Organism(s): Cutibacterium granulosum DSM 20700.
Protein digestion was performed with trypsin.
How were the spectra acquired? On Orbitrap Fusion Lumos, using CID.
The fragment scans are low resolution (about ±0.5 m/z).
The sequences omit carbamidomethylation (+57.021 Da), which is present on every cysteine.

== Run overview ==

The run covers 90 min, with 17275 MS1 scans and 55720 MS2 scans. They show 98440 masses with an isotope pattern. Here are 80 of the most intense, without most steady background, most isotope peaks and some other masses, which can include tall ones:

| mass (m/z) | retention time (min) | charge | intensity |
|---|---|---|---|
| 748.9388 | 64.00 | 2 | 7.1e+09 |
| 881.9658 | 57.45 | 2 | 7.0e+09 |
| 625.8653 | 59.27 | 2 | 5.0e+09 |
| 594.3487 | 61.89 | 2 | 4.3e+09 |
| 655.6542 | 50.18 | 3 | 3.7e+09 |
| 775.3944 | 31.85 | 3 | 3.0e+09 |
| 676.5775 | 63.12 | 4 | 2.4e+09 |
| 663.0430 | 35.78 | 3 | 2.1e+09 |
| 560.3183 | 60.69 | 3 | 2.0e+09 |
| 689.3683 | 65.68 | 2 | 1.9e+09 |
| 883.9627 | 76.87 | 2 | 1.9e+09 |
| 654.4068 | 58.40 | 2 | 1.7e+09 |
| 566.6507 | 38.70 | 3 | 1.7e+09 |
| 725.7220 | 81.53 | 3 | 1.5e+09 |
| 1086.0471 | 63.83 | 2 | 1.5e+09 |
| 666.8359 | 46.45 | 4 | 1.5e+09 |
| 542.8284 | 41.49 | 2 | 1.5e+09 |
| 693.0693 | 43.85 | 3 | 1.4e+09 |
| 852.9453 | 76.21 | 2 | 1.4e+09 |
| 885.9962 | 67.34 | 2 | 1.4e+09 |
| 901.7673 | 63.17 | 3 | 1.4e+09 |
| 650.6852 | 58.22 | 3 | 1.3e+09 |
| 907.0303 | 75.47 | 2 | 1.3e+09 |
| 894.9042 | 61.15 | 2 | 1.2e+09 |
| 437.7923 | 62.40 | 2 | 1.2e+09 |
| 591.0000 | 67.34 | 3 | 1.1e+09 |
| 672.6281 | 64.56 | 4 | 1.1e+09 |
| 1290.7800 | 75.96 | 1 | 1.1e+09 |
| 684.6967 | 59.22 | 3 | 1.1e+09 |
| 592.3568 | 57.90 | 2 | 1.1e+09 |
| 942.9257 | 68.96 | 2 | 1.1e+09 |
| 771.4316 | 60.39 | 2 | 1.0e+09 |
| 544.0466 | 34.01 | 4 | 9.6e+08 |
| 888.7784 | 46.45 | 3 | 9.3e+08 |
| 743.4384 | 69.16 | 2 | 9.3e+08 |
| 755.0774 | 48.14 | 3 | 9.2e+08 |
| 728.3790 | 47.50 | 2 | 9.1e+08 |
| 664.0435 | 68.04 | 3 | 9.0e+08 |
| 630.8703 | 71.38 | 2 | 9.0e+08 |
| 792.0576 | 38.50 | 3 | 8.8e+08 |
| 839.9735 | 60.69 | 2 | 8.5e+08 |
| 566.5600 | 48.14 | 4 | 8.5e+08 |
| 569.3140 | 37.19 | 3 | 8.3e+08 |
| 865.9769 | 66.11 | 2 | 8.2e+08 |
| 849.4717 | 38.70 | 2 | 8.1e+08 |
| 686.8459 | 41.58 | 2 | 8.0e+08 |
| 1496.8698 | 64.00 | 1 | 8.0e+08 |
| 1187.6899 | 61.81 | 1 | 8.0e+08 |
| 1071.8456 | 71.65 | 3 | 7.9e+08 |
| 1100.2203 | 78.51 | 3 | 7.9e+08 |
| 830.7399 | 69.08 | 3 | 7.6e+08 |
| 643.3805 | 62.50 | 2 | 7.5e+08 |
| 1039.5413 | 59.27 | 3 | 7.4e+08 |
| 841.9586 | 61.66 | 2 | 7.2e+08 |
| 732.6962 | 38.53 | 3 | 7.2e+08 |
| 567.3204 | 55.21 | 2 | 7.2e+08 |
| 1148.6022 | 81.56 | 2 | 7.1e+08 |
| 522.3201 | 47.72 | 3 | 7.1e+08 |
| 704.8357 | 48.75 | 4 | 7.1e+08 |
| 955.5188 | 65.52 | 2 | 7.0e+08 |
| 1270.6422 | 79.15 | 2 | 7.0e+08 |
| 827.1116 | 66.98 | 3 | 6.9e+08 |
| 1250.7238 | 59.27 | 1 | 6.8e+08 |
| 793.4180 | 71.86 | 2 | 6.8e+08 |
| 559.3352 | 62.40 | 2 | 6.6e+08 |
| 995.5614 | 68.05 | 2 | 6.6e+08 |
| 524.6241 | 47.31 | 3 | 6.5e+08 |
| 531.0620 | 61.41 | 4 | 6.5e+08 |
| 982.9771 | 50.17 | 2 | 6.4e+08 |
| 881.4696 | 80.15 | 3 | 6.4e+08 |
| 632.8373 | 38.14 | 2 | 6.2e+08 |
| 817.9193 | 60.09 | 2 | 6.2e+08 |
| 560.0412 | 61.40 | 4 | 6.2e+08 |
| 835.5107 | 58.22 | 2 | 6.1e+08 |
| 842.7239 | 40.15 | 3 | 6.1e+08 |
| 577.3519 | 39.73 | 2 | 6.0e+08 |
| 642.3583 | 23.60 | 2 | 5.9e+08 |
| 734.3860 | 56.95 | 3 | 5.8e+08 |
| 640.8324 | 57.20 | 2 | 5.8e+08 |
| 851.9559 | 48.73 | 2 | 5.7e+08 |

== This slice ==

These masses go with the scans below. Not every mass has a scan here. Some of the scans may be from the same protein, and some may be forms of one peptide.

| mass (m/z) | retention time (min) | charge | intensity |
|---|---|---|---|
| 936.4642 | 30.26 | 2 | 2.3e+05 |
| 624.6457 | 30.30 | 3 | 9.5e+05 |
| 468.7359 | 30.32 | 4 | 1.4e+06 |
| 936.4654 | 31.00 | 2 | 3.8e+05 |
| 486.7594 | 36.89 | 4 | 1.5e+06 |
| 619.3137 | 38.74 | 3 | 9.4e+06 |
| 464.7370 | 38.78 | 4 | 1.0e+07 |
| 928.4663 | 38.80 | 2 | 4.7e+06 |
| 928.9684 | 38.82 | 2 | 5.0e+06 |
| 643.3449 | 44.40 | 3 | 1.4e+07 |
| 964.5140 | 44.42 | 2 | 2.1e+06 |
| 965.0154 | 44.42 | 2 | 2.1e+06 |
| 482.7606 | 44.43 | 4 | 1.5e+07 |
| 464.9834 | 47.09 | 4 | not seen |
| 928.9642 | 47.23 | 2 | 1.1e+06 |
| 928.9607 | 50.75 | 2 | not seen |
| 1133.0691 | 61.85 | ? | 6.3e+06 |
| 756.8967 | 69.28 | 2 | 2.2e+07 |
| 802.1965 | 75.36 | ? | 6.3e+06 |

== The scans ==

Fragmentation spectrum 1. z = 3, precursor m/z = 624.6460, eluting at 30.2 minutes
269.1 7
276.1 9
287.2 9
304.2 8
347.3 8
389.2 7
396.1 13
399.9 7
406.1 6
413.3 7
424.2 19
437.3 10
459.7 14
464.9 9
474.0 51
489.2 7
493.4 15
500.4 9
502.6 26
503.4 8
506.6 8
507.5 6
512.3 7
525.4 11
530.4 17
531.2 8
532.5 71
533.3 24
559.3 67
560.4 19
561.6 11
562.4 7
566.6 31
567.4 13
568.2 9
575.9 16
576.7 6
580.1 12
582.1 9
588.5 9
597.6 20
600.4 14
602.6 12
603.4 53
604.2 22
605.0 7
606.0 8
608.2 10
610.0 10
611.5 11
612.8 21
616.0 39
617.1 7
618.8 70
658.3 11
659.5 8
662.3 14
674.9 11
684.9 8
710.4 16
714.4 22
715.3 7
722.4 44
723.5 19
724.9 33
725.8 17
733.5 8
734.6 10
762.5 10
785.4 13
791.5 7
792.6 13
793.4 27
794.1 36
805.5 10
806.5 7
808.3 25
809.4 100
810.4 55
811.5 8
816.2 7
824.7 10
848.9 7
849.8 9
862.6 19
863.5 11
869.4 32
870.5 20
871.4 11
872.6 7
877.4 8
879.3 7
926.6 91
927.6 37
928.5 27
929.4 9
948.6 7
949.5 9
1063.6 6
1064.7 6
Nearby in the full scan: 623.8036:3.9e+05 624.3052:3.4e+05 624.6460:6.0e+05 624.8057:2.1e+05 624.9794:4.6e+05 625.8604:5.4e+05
Peak identities:
y2	276.1
y3	389.2
y6	722.4
y7	869.4
y8	926.6
y9	1063.6
y9++	532.5
y10++	582.1
y13++	724.9
y14++	793.4
b3	287.2
b4	424.2
b7	710.4
b8	809.4
b9++	474.0
b10++	502.6
b11++	575.9
b8-H2O	791.5
p-H2O+++	618.8
y6 13C	723.5
b8 13C	810.4
y7 13C	870.5
y8 13C	927.6
Sequences that fit:
#1 TGQHTNAVHGFVSM[Oxidation]LTR (prob. 99%)
Source protein: DNA polymerase I (polA, U1FAR7)

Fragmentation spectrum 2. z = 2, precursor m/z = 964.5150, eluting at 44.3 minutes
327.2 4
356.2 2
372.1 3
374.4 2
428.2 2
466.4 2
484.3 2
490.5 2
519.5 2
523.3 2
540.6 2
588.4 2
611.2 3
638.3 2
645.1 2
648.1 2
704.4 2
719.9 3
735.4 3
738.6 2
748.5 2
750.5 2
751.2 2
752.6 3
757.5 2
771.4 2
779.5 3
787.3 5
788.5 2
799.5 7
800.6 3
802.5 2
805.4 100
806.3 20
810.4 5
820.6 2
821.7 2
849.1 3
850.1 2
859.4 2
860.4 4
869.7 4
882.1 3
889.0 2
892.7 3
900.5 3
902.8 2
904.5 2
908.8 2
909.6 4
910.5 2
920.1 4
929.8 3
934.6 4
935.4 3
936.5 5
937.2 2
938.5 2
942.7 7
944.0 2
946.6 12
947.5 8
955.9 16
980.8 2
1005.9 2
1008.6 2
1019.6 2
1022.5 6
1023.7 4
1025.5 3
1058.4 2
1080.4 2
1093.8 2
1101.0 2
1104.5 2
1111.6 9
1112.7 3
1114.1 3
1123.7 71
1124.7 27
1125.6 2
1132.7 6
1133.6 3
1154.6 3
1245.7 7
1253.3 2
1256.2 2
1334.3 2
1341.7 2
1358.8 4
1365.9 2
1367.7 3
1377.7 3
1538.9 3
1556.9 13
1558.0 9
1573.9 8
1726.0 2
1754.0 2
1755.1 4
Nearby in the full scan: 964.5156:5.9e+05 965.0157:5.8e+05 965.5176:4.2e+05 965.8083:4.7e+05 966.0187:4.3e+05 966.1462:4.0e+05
Peak identities:
y5	611.2
y7	805.4
y9	1019.6
y10	1132.7
y11	1245.7
y12	1358.8
y14	1556.9
b3	372.1
b8	909.6
b9	1008.6
b10	1123.7
b16	1754.0
y7-H2O	787.3
y14-H2O	1538.9
b7-NH3	779.5
b8-NH3	892.7
p-H2O++	955.9
y7 13C	806.3
b8 13C	910.5
b10 13C	1124.7
y10 13C	1133.6
y14 13C	1558.0
Sequences that fit:
#1 SQRPTLLIVDGHSMAFR (prob. 99%)
Source protein: DNA polymerase I (polA, U1FAR7)

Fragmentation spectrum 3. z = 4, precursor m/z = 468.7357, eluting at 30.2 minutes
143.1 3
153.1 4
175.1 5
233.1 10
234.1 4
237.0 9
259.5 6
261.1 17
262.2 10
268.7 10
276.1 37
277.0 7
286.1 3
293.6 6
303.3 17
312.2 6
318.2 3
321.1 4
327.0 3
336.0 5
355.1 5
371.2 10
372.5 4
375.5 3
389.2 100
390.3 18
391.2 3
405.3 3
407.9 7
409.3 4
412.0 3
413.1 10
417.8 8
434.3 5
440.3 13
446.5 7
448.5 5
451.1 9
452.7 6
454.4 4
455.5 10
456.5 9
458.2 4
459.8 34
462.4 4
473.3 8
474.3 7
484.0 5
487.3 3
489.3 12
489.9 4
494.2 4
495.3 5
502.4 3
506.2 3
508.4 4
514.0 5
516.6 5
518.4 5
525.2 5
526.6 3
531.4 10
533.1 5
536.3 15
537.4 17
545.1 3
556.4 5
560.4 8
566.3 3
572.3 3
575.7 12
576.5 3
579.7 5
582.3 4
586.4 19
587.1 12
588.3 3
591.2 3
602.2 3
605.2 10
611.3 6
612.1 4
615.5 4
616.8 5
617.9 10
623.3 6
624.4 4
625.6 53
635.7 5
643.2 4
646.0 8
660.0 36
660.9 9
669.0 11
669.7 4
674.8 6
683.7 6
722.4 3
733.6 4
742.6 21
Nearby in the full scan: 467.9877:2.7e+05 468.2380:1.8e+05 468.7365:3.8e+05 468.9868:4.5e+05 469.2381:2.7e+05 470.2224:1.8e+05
Same neutral mass as scan 1, in a different charge state and at about the same time. Shared peaks include that scan's b11++, y2, y3 and y6.
Peak identities:
y1	175.1
y2	276.1
y3	389.2
y4	536.3
y4++	268.7
y5	623.3
y6	722.4
b5	525.2
b11++	575.7
b12++	625.6
b13++	669.0
b14++	742.6
y3-H2O	371.2
y5-H2O	605.2
b13-H2O++	660.0
y3 13C	390.3
Sequences that fit:
#1 TGQHTNAVHGFVSM[Oxidation]LTR (prob. 99%)
Source protein: DNA polymerase I (polA, U1FAR7)

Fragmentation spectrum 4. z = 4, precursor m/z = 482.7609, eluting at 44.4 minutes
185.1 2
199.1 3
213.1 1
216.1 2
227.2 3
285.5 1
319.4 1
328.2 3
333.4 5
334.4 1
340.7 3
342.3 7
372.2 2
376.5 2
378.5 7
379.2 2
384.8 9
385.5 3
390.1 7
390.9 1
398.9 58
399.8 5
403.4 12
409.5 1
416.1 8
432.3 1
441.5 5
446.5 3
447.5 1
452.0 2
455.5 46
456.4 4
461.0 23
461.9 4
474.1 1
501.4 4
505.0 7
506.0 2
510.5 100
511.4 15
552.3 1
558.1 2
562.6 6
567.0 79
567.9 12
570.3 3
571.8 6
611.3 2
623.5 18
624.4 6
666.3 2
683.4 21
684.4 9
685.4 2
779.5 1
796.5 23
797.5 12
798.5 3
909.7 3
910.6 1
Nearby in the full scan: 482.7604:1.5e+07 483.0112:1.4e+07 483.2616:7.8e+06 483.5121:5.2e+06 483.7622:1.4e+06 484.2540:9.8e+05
The same neutral mass as scan 2, in a different charge state and at about the same time. Recurring here: that scan's b3, b8 and y5.
Peak identities:
y5	611.3
y7++	403.4
y8++	461.0
y9++	510.5
y10++	567.0
y11++	623.5
y11+++	416.1
b2	216.1
b3	372.2
b5	570.3
b6	683.4
b6++	342.3
b7	796.5
b7++	398.9
b8	909.7
b8++	455.5
b9++	505.0
b10++	562.6
b2-NH3	199.1
b6 13C	684.4
b7 13C	797.5
b8 13C	910.6
Sequences that fit:
#1 SQRPTLLIVDGHSMAFR (prob. 99%)
Source protein: DNA polymerase I (polA, U1FAR7)

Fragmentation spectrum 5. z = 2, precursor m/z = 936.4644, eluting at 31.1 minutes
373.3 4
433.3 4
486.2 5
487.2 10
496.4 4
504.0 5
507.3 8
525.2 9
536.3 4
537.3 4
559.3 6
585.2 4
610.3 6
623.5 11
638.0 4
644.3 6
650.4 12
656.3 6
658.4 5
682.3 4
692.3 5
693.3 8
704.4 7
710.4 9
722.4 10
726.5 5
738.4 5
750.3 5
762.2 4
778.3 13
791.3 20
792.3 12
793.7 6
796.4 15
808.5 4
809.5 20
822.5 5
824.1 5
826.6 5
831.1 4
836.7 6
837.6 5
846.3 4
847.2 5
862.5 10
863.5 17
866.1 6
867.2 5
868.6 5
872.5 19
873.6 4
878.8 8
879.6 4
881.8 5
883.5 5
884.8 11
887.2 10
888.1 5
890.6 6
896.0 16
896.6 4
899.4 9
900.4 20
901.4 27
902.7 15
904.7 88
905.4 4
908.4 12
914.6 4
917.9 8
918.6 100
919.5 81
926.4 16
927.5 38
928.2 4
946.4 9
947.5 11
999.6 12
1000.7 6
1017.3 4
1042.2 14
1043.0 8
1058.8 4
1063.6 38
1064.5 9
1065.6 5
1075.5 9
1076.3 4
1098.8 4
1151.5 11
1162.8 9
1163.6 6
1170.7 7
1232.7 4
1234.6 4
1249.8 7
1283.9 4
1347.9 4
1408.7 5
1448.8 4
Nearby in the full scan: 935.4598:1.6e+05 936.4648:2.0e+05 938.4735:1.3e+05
The same neutral mass as scan 3, at another charge. Shared peaks include that scan's b5, y4, y5 and y6.
Peak identities:
y4	536.3
y5	623.5
y6	722.4
y8	926.4
y9	1063.6
y10	1162.8
y13	1448.8
b5	525.2
b7	710.4
b8	809.5
b9	946.4
b12	1249.8
y6-H2O	704.4
b5-H2O	507.3
b7-H2O	692.3
b7-NH3	693.3
b8-H2O	791.3
b12-NH3	1232.7
a7	682.3
p-H2O++	927.5
b8-H2O 13C	792.3
y9 13C	1064.5
y10 13C	1163.6
Sequences that fit:
#1 TGQHTNAVHGFVSM[Oxidation]LTR (prob. 99%)
Source protein: DNA polymerase I (polA, U1FAR7)

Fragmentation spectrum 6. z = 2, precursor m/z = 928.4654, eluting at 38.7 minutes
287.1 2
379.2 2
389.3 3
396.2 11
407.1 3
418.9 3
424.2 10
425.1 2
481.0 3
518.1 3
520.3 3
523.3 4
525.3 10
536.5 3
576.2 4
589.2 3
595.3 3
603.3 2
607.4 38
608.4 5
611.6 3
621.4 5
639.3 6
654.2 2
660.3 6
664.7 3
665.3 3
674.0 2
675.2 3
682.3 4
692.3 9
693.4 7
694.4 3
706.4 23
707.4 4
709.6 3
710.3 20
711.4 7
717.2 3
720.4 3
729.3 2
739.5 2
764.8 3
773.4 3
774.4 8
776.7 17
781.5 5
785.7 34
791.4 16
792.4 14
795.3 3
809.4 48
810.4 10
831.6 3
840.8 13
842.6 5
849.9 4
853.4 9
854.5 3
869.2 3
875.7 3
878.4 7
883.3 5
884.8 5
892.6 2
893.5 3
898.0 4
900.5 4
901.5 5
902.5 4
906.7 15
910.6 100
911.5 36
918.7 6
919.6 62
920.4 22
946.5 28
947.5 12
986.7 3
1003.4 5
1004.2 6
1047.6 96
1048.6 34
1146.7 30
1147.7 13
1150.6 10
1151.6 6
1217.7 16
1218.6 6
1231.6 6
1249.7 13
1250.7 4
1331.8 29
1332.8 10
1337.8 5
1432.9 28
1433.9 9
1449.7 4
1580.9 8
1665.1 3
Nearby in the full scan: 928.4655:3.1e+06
Against scan 3, the neutral mass is about 16.00 Da lighter. Recurring here: scan 3's b5 and y3. Moved by the same mass: scan 3's y4 to 520.3, y5 to 607.4, y6 to 706.4.
Peak identities:
y3	389.3
y4	520.3
y5	607.4
y6	706.4
y7	853.4
y8	910.6
y9	1047.6
y10	1146.7
y11	1217.7
y12	1331.8
y13	1432.9
y14++	785.7
b3	287.1
b4	424.2
b5	525.3
b6	639.3
b7	710.3
b8	809.4
b9	946.5
b10	1003.4
b11	1150.6
b12	1249.7
b15	1580.9
y8-H2O	892.6
y8-NH3	893.5
b4-NH3	407.1
b6-H2O	621.4
b7-H2O	692.3
b8-H2O	791.4
b12-H2O	1231.6
b14-H2O	1449.7
a4	396.2
a7	682.3
p-H2O++	919.6
b4 13C	425.1
y5 13C	608.4
y6 13C	707.4
b7 13C	711.4
b8 13C	810.4
y7 13C	854.5
y8 13C	911.5
b9 13C	947.5
y9 13C	1048.6
y10 13C	1147.7
b11 13C	1151.6
y11 13C	1218.6
b12 13C	1250.7
y12 13C	1332.8
y13 13C	1433.9
Sequences that fit:
#1 TGQHTNAVHGFVSMLTR (prob. 99%)
Source protein: DNA polymerase I (polA, U1FAR7)

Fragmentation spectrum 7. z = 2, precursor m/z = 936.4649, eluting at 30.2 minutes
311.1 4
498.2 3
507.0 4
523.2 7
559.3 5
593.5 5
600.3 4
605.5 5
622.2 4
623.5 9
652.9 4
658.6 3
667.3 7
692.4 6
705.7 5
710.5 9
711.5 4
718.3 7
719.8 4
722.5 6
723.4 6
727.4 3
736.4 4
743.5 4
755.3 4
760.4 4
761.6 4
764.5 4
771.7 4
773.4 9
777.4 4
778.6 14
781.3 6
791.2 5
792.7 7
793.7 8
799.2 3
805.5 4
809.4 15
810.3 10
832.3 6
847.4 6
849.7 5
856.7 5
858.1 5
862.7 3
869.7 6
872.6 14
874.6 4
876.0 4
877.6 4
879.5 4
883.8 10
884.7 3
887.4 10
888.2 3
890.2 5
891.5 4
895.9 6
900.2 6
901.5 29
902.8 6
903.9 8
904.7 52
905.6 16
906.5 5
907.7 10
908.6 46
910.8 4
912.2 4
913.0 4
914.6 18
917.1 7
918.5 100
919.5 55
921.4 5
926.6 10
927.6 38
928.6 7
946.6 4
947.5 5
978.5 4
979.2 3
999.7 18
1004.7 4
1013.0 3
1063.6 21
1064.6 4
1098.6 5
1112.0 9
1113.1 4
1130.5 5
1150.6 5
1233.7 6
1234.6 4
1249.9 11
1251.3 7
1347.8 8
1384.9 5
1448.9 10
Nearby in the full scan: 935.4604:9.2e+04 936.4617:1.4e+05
The same neutral mass as scan 1, in a different charge state and at about the same time. Recurring here: that scan's b7, b8, y6, y7, y8 and y9.
Peak identities:
y5	623.5
y6	722.5
y7	869.7
y8	926.6
y9	1063.6
y11	1233.7
y12	1347.8
y13	1448.9
b7	710.5
b8	809.4
b9	946.6
b11	1150.6
b12	1249.9
y5-H2O	605.5
y8-H2O	908.6
b7-H2O	692.4
a9	918.5
p-H2O++	927.6
b7 13C	711.5
y9 13C	1064.6
y11 13C	1234.6
Sequences that fit:
#1 TGQHTNAVHGFVSM[Oxidation]LTR (prob. 99%)
Source protein: DNA polymerase I (polA, U1FAR7)

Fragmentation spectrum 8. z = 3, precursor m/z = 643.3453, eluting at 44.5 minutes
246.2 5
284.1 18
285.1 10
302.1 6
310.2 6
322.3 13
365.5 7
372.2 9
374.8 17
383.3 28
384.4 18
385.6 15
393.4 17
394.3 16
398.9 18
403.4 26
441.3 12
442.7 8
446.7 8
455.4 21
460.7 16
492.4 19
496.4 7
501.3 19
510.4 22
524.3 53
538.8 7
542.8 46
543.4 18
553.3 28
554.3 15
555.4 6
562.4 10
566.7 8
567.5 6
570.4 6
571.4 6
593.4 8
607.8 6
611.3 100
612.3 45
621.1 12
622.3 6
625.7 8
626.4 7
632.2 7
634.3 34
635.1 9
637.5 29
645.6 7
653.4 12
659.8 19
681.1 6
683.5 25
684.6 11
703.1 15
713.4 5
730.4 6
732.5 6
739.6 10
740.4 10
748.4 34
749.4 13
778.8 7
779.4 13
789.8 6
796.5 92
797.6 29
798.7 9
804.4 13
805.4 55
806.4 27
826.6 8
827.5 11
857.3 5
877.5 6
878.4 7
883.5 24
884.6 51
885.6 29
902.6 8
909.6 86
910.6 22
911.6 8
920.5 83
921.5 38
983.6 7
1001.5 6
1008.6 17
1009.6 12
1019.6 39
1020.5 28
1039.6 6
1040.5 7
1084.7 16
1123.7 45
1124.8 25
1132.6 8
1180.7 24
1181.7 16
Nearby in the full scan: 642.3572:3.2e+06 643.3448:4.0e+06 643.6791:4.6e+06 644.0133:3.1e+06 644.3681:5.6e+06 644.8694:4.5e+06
Same neutral mass as scan 4, at another charge and at about the same time. Shared peaks include scan 4's b7++, b8, b8++, b10++, y5, y7++, y8++ and y9++.
Peak identities:
y2	322.3
y3	393.4
y4	524.3
y5	611.3
y6	748.4
y6++	374.8
y7	805.4
y7++	403.4
y8	920.5
y8++	460.7
y9	1019.6
y9++	510.4
y10	1132.6
y15++	857.3
b3	372.2
b5	570.4
b6	683.5
b7	796.5
b7++	398.9
b8	909.6
b8++	455.4
b9	1008.6
b10	1123.7
b10++	562.4
b11	1180.7
b13++	703.1
b16++	877.5
y5-H2O	593.4
y9-H2O	1001.5
a4	441.3
b5-NH3 or b10-H2O++	553.3
p-H2O+++	637.5
y5 13C	612.3
b6 13C	684.6
y6 13C	749.4
b7 13C	797.6
y7 13C	806.4
b8 13C	910.6
y8 13C	921.5
b9 13C	1009.6
y9 13C	1020.5
b10 13C	1124.8
b11 13C	1181.7
Sequences that fit:
#1 SQRPTLLIVDGHSMAFR (prob. 99%)
Source protein: DNA polymerase I (polA, U1FAR7)

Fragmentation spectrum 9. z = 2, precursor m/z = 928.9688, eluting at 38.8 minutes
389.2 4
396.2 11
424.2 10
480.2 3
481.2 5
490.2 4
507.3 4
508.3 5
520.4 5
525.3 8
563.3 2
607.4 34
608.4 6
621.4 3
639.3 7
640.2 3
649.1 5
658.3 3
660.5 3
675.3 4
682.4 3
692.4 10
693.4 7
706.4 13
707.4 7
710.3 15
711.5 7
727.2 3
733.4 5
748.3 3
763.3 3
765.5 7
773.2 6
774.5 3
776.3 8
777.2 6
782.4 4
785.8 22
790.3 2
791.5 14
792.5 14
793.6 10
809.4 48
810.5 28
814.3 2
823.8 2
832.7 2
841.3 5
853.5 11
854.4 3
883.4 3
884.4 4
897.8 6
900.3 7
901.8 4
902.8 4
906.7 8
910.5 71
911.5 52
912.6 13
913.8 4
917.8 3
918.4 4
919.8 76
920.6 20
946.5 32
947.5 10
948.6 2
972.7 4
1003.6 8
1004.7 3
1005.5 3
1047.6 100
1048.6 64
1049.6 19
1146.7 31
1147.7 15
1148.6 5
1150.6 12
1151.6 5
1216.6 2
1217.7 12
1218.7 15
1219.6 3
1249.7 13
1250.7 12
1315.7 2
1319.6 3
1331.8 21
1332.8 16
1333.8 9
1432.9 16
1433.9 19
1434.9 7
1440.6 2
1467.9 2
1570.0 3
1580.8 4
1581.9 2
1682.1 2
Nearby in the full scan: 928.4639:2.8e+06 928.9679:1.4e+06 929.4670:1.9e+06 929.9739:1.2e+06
Peak identities:
y3	389.2
y4	520.4
y5	607.4
y6	706.4
y7	853.5
y8	910.5
y9	1047.6
y10	1146.7
y11	1217.7
y12	1331.8
y13	1432.9
y14	1570.0
b4	424.2
b5	525.3
b6	639.3
b7	710.3
b8	809.4
b9	946.5
b10	1003.6
b11	1150.6
b12	1249.7
b14	1467.9
b15	1580.8
b5-H2O	507.3
b5-NH3	508.3
b6-H2O	621.4
b7-H2O	692.4
b8-H2O	791.5
b13-NH3	1319.6
a4	396.2
a7	682.4
p-H2O++	919.8
y5 13C	608.4
b6 13C	640.2
y6 13C	707.4
b7 13C	711.5
b8 13C	810.5
y7 13C	854.4
y8 13C	911.5
b9 13C	947.5
b10 13C	1004.7
y9 13C	1048.6
y10 13C	1147.7
b11 13C	1151.6
b12 13C	1250.7
y12 13C	1332.8
b15 13C	1581.9
Sequences that fit:
#1 TGQHTNAVHGFVSMLTR isolated at M+1 (prob. 99%)
Source protein: DNA polymerase I (polA, U1FAR7)

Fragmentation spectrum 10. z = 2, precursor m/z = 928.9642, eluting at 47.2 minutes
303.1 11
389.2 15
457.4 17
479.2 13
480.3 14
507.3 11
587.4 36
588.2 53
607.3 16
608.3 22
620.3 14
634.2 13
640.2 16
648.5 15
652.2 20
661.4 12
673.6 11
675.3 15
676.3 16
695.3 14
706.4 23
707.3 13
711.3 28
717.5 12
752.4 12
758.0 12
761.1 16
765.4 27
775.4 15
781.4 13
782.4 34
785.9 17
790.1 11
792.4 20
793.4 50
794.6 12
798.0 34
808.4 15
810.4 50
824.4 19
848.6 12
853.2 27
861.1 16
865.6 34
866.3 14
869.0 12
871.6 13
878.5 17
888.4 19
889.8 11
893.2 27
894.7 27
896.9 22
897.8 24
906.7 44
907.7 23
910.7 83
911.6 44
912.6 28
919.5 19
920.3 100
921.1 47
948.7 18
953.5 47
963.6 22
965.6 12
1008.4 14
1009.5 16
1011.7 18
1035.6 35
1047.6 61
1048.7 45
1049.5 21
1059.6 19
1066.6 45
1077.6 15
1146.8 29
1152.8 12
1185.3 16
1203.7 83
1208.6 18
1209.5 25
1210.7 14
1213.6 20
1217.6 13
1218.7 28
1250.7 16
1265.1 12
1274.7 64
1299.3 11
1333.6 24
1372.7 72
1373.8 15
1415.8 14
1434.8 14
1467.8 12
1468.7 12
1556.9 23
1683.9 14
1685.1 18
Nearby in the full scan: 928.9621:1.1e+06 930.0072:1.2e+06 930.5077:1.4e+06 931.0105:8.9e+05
Against scan 6, the neutral mass is about 1.00 Da heavier. The peaks in common include that scan's y3, y5, y6, y8, y9, y10, y11 and y14++.
Peak identities:
y3	389.2
y5	607.3
y6	706.4
y8	910.7
y9	1047.6
y10	1146.8
y11	1217.6
y13++	717.5
y14++	785.9
y16++	878.5
b6	640.2
b7	711.3
b8	810.4
b12	1250.7
b5-H2O	507.3
b8-H2O	792.4
b8-NH3	793.4
p-H2O++	920.3
y6 13C	707.3
b8-NH3 13C	794.6
y8 13C	911.6
y9 13C	1048.7
Sequences that fit:
#1 TGQHTN[Deamidated]AVHGFVSMLTR (prob. 98%)
Source protein: DNA polymerase I (polA, U1FAR7)

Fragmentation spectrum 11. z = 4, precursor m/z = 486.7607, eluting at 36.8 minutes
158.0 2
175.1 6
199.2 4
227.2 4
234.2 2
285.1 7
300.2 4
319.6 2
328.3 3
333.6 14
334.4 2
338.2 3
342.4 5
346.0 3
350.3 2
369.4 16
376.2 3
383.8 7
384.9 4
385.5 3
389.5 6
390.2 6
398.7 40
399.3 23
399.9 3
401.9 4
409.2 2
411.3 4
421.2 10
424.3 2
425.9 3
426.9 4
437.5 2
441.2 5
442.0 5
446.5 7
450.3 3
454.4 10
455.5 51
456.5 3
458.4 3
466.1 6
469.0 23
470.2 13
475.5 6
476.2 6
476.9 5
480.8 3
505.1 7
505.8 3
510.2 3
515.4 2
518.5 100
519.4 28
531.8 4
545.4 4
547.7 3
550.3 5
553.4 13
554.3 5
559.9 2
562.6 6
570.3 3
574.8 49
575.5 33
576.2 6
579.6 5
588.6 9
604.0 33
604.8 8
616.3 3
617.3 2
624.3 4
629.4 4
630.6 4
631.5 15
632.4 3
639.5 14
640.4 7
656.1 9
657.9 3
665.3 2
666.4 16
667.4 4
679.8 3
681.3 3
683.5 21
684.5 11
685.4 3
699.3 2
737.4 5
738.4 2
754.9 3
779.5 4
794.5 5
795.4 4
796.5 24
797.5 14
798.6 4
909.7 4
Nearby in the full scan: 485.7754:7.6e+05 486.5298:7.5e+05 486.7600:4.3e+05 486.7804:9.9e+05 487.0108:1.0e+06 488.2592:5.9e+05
Against scan 4, the neutral mass is about 16.00 Da heavier. Shared peaks include scan 4's b5, b6, b7, b7++, b8 and b8++. Shifted by that mass, divided by the ion's charge: that scan's y8++ to 469.0, y9++ to 518.5, y10++ to 574.8, y11++ to 631.5.
Peak identities:
y1	175.1
y8++	469.0
y9++	518.5
y10++	574.8
y11++	631.5
b5	570.3
b6	683.5
b7	796.5
b7++	398.7
b8	909.7
b8++	455.5
b6-NH3	666.4
b5-NH3 or b10-H2O++	553.4
b6-NH3 13C	667.4
b6 13C	684.5
b7 13C	797.5
Sequences that fit:
#1 SQRPTLLIVDGHSM[Oxidation]AFR (prob. 99%)
Source protein: DNA polymerase I (polA, U1FAR7)

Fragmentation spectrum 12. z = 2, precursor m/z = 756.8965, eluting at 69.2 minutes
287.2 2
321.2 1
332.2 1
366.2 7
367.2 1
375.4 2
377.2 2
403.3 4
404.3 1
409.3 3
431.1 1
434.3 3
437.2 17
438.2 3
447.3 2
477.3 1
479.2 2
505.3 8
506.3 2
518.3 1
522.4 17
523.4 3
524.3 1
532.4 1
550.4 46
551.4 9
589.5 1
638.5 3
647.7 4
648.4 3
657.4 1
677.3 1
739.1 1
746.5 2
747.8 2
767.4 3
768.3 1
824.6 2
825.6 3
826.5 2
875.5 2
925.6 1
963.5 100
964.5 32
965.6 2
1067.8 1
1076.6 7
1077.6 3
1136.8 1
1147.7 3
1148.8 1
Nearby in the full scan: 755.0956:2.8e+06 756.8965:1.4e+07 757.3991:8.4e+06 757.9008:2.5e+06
Peak identities:
y5	638.5
y6	767.4
y8	963.5
y9	1076.6
y10	1147.7
b3	366.2
b4	437.2
b5	550.4
b8	875.5
a4	409.3
a5	522.4
b3 13C	367.2
b4 13C	438.2
b5 13C	551.4
y6 13C	768.3
y8 13C	964.5
y9 13C	1077.6
y10 13C	1148.8
Sequences that fit:
#1 AFFALPVENFTTR (prob. 99%)
Source protein: DNA polymerase I (polA, U1FAR7)

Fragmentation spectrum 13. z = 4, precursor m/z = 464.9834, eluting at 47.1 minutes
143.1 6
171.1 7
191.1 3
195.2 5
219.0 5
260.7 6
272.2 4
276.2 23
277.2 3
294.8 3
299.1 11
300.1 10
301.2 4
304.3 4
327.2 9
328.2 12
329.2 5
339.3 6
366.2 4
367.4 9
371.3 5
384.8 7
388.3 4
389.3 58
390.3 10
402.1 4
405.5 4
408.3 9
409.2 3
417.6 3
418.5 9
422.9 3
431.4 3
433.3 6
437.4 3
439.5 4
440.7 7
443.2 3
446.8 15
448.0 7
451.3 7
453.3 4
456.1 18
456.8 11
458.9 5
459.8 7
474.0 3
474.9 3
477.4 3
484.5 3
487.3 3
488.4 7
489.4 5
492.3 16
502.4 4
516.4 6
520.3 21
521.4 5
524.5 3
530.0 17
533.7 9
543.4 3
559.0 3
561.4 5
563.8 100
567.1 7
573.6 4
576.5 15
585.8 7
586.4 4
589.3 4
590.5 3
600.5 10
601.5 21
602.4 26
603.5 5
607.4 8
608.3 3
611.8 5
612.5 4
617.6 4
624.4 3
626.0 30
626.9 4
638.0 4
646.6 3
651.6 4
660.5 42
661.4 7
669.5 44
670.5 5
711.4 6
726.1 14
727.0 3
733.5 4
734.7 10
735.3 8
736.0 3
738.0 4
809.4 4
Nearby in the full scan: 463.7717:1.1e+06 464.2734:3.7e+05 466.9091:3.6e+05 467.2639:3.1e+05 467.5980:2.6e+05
The same neutral mass as scan 10, at another charge and at about the same time. Recurring here: scan 10's b7, y3 and y5.
Peak identities:
y2	276.2
y3	389.3
y4	520.3
y5	607.4
y8++	456.1
b7	711.4
b11++	576.5
b12++	626.0
b13++	669.5
b14++	734.7
y11-H2O++	600.5
b13-H2O++	660.5
b14-H2O++	726.1
b13+++ or y8-H2O++	446.8
y3 13C	390.3
y4 13C	521.4
y5 13C	608.3
Sequences that fit:
#1 TGQHTN[Deamidated]AVHGFVSMLTR (prob. 50%)
#2 TGQ[Deamidated]HTNAVHGFVSMLTR (prob. 35%)
Source protein: DNA polymerase I (polA, U1FAR7)

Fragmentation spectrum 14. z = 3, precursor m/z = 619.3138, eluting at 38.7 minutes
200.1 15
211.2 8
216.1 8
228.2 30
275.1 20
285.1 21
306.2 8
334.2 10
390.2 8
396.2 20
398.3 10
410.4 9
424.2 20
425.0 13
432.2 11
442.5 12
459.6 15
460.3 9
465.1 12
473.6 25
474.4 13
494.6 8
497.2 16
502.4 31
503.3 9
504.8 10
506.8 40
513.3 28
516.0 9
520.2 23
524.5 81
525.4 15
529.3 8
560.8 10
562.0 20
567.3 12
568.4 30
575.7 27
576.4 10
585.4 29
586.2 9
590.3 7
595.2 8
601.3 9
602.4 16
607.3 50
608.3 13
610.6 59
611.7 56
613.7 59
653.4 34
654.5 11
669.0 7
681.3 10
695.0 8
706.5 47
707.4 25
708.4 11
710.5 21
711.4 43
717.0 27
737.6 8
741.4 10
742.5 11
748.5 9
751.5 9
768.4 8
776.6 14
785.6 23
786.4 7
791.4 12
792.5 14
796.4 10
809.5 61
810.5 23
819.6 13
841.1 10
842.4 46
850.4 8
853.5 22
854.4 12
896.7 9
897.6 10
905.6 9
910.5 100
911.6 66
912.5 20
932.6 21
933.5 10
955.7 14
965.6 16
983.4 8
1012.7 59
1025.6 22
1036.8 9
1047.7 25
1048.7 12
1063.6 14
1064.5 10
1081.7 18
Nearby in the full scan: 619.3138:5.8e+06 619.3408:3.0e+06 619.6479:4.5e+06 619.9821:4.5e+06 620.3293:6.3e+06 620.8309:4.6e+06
The same neutral mass as scan 6, at another charge and at about the same time. Recurring here: scan 6's b7, b8, y5, y6, y7, y8, y9 and y14++.
Peak identities:
y5	607.3
y6	706.5
y7	853.5
y8	910.5
y9	1047.7
y9++	524.5
y13++	717.0
y14++	785.6
b4	424.2
b7	710.5
b8	809.5
b10++	502.4
b11++	575.7
b13++	669.0
y5-NH3	590.3
p-H2O+++	613.7
y5 13C	608.3
y6 13C	707.4
b8 13C	810.5
y7 13C	854.4
y8 13C	911.6
y9 13C	1048.7
Sequences that fit:
#1 TGQHTNAVHGFVSMLTR (prob. 99%)
Source protein: DNA polymerase I (polA, U1FAR7)

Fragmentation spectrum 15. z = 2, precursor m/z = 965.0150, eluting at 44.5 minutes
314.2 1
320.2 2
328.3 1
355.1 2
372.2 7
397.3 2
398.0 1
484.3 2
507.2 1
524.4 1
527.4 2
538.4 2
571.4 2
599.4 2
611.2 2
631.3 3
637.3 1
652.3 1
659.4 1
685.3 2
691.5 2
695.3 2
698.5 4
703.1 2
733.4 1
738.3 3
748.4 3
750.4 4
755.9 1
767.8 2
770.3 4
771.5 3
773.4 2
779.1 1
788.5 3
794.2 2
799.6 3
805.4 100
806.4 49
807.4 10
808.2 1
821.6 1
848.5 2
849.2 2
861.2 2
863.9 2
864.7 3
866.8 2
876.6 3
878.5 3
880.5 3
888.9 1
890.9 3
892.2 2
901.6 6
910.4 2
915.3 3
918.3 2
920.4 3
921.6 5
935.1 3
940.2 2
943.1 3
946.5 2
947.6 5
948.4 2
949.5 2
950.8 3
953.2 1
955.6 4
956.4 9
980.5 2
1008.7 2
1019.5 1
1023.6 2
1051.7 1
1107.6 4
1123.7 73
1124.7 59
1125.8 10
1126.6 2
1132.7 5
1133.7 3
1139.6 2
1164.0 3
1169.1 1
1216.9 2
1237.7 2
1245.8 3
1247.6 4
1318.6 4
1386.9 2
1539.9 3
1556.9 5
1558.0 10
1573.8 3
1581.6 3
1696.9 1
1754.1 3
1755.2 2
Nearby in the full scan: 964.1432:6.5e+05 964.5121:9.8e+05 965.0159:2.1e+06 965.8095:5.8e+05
Peak identities:
y5	611.2
y6	748.4
y7	805.4
y8	920.4
y10	1132.7
y11	1245.8
y14	1556.9
b3	372.2
b9	1008.7
b10	1123.7
b3-NH3	355.1
p-H2O++	955.6
p-NH3++	956.4
y7 13C	806.4
b10 13C	1124.7
y10 13C	1133.7
Sequences that fit:
#1 SQRPTLLIVDGHSMAFR isolated at M+1 (prob. 98%)
Source protein: DNA polymerase I (polA, U1FAR7)

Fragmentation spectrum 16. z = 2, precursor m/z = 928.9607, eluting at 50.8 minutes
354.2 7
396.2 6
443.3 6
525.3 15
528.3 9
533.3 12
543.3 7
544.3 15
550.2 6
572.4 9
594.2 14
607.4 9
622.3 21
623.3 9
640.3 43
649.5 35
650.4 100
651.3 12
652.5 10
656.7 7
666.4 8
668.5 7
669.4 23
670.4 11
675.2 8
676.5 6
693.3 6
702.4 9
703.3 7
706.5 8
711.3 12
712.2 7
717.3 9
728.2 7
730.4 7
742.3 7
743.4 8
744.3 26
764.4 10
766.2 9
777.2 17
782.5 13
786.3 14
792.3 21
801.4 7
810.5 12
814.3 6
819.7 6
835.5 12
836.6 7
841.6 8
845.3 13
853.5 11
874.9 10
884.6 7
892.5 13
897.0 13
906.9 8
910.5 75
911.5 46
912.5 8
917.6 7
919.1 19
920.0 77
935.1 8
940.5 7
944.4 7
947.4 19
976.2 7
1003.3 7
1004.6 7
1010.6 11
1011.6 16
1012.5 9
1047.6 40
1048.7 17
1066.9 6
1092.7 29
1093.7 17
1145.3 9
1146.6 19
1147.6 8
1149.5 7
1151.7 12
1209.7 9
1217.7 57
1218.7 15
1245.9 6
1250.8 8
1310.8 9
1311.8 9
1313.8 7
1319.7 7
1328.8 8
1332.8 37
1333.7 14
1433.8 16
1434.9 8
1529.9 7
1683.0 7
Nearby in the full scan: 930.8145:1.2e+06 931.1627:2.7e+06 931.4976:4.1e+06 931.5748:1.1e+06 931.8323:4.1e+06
Same precursor as scan 10, but 4 min later. Recurring here: that scan's b8, b12, y5, y6, y8, y9, y10 and y11.
Peak identities:
y5	607.4
y6	706.5
y7	853.5
y8	910.5
y9	1047.6
y10	1146.6
y11	1217.7
y12	1332.8
y13	1433.8
b5	525.3
b6	640.3
b7	711.3
b8	810.5
b9	947.4
b10	1004.6
b11	1151.7
b12	1250.8
b13++	669.4
b16	1683.0
y7-H2O	835.5
y8-H2O	892.5
b6-H2O	622.3
b7-H2O	693.3
b8-H2O	792.3
b13-H2O	1319.7
a4	396.2
p-H2O++	920.0
y8 13C	911.5
y9 13C	1048.7
y10 13C	1147.6
y11 13C	1218.7
y12 13C	1333.7
y13 13C	1434.9
Sequences that fit:
#1 TGQHTN[Deamidated]AVHGFVSMLTR (prob. 99%)
Source protein: DNA polymerase I (polA, U1FAR7)

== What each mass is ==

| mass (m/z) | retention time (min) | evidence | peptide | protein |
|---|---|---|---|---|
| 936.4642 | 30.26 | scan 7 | TGQHTNAVHGFVSM[Oxidation]LTR | polA |
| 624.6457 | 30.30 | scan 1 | TGQHTNAVHGFVSM[Oxidation]LTR | polA |
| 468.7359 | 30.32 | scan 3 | TGQHTNAVHGFVSM[Oxidation]LTR | polA |
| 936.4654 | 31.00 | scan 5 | TGQHTNAVHGFVSM[Oxidation]LTR | polA |
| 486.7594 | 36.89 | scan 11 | SQRPTLLIVDGHSM[Oxidation]AFR | polA |
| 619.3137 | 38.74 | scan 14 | TGQHTNAVHGFVSMLTR | polA |
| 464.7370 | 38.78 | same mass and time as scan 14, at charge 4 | TGQHTNAVHGFVSMLTR | polA |
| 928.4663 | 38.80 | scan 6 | TGQHTNAVHGFVSMLTR | polA |
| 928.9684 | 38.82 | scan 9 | TGQHTNAVHGFVSMLTR isolated at M+1 | polA |
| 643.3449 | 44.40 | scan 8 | SQRPTLLIVDGHSMAFR | polA |
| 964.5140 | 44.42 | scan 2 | SQRPTLLIVDGHSMAFR | polA |
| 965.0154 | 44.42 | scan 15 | SQRPTLLIVDGHSMAFR isolated at M+1 | polA |
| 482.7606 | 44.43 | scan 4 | SQRPTLLIVDGHSMAFR | polA |
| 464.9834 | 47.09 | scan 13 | TGQHTN[Deamidated]AVHGFVSMLTR (site uncertain) | polA |
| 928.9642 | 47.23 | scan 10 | TGQHTN[Deamidated]AVHGFVSMLTR | polA |
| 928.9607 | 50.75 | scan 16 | TGQHTN[Deamidated]AVHGFVSMLTR | polA |
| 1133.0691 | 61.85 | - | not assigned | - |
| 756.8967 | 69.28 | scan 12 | AFFALPVENFTTR | polA |
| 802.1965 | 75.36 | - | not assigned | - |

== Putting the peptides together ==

- Scans 1, 2, 3, 4, 5, 6, 7, 8, 9, 10, 11, 12, 13, 14, 15 and 16: 3 peptides of DNA polymerase I (polA, U1FAR7). These scans cover residues 2-48 of its 889 residues.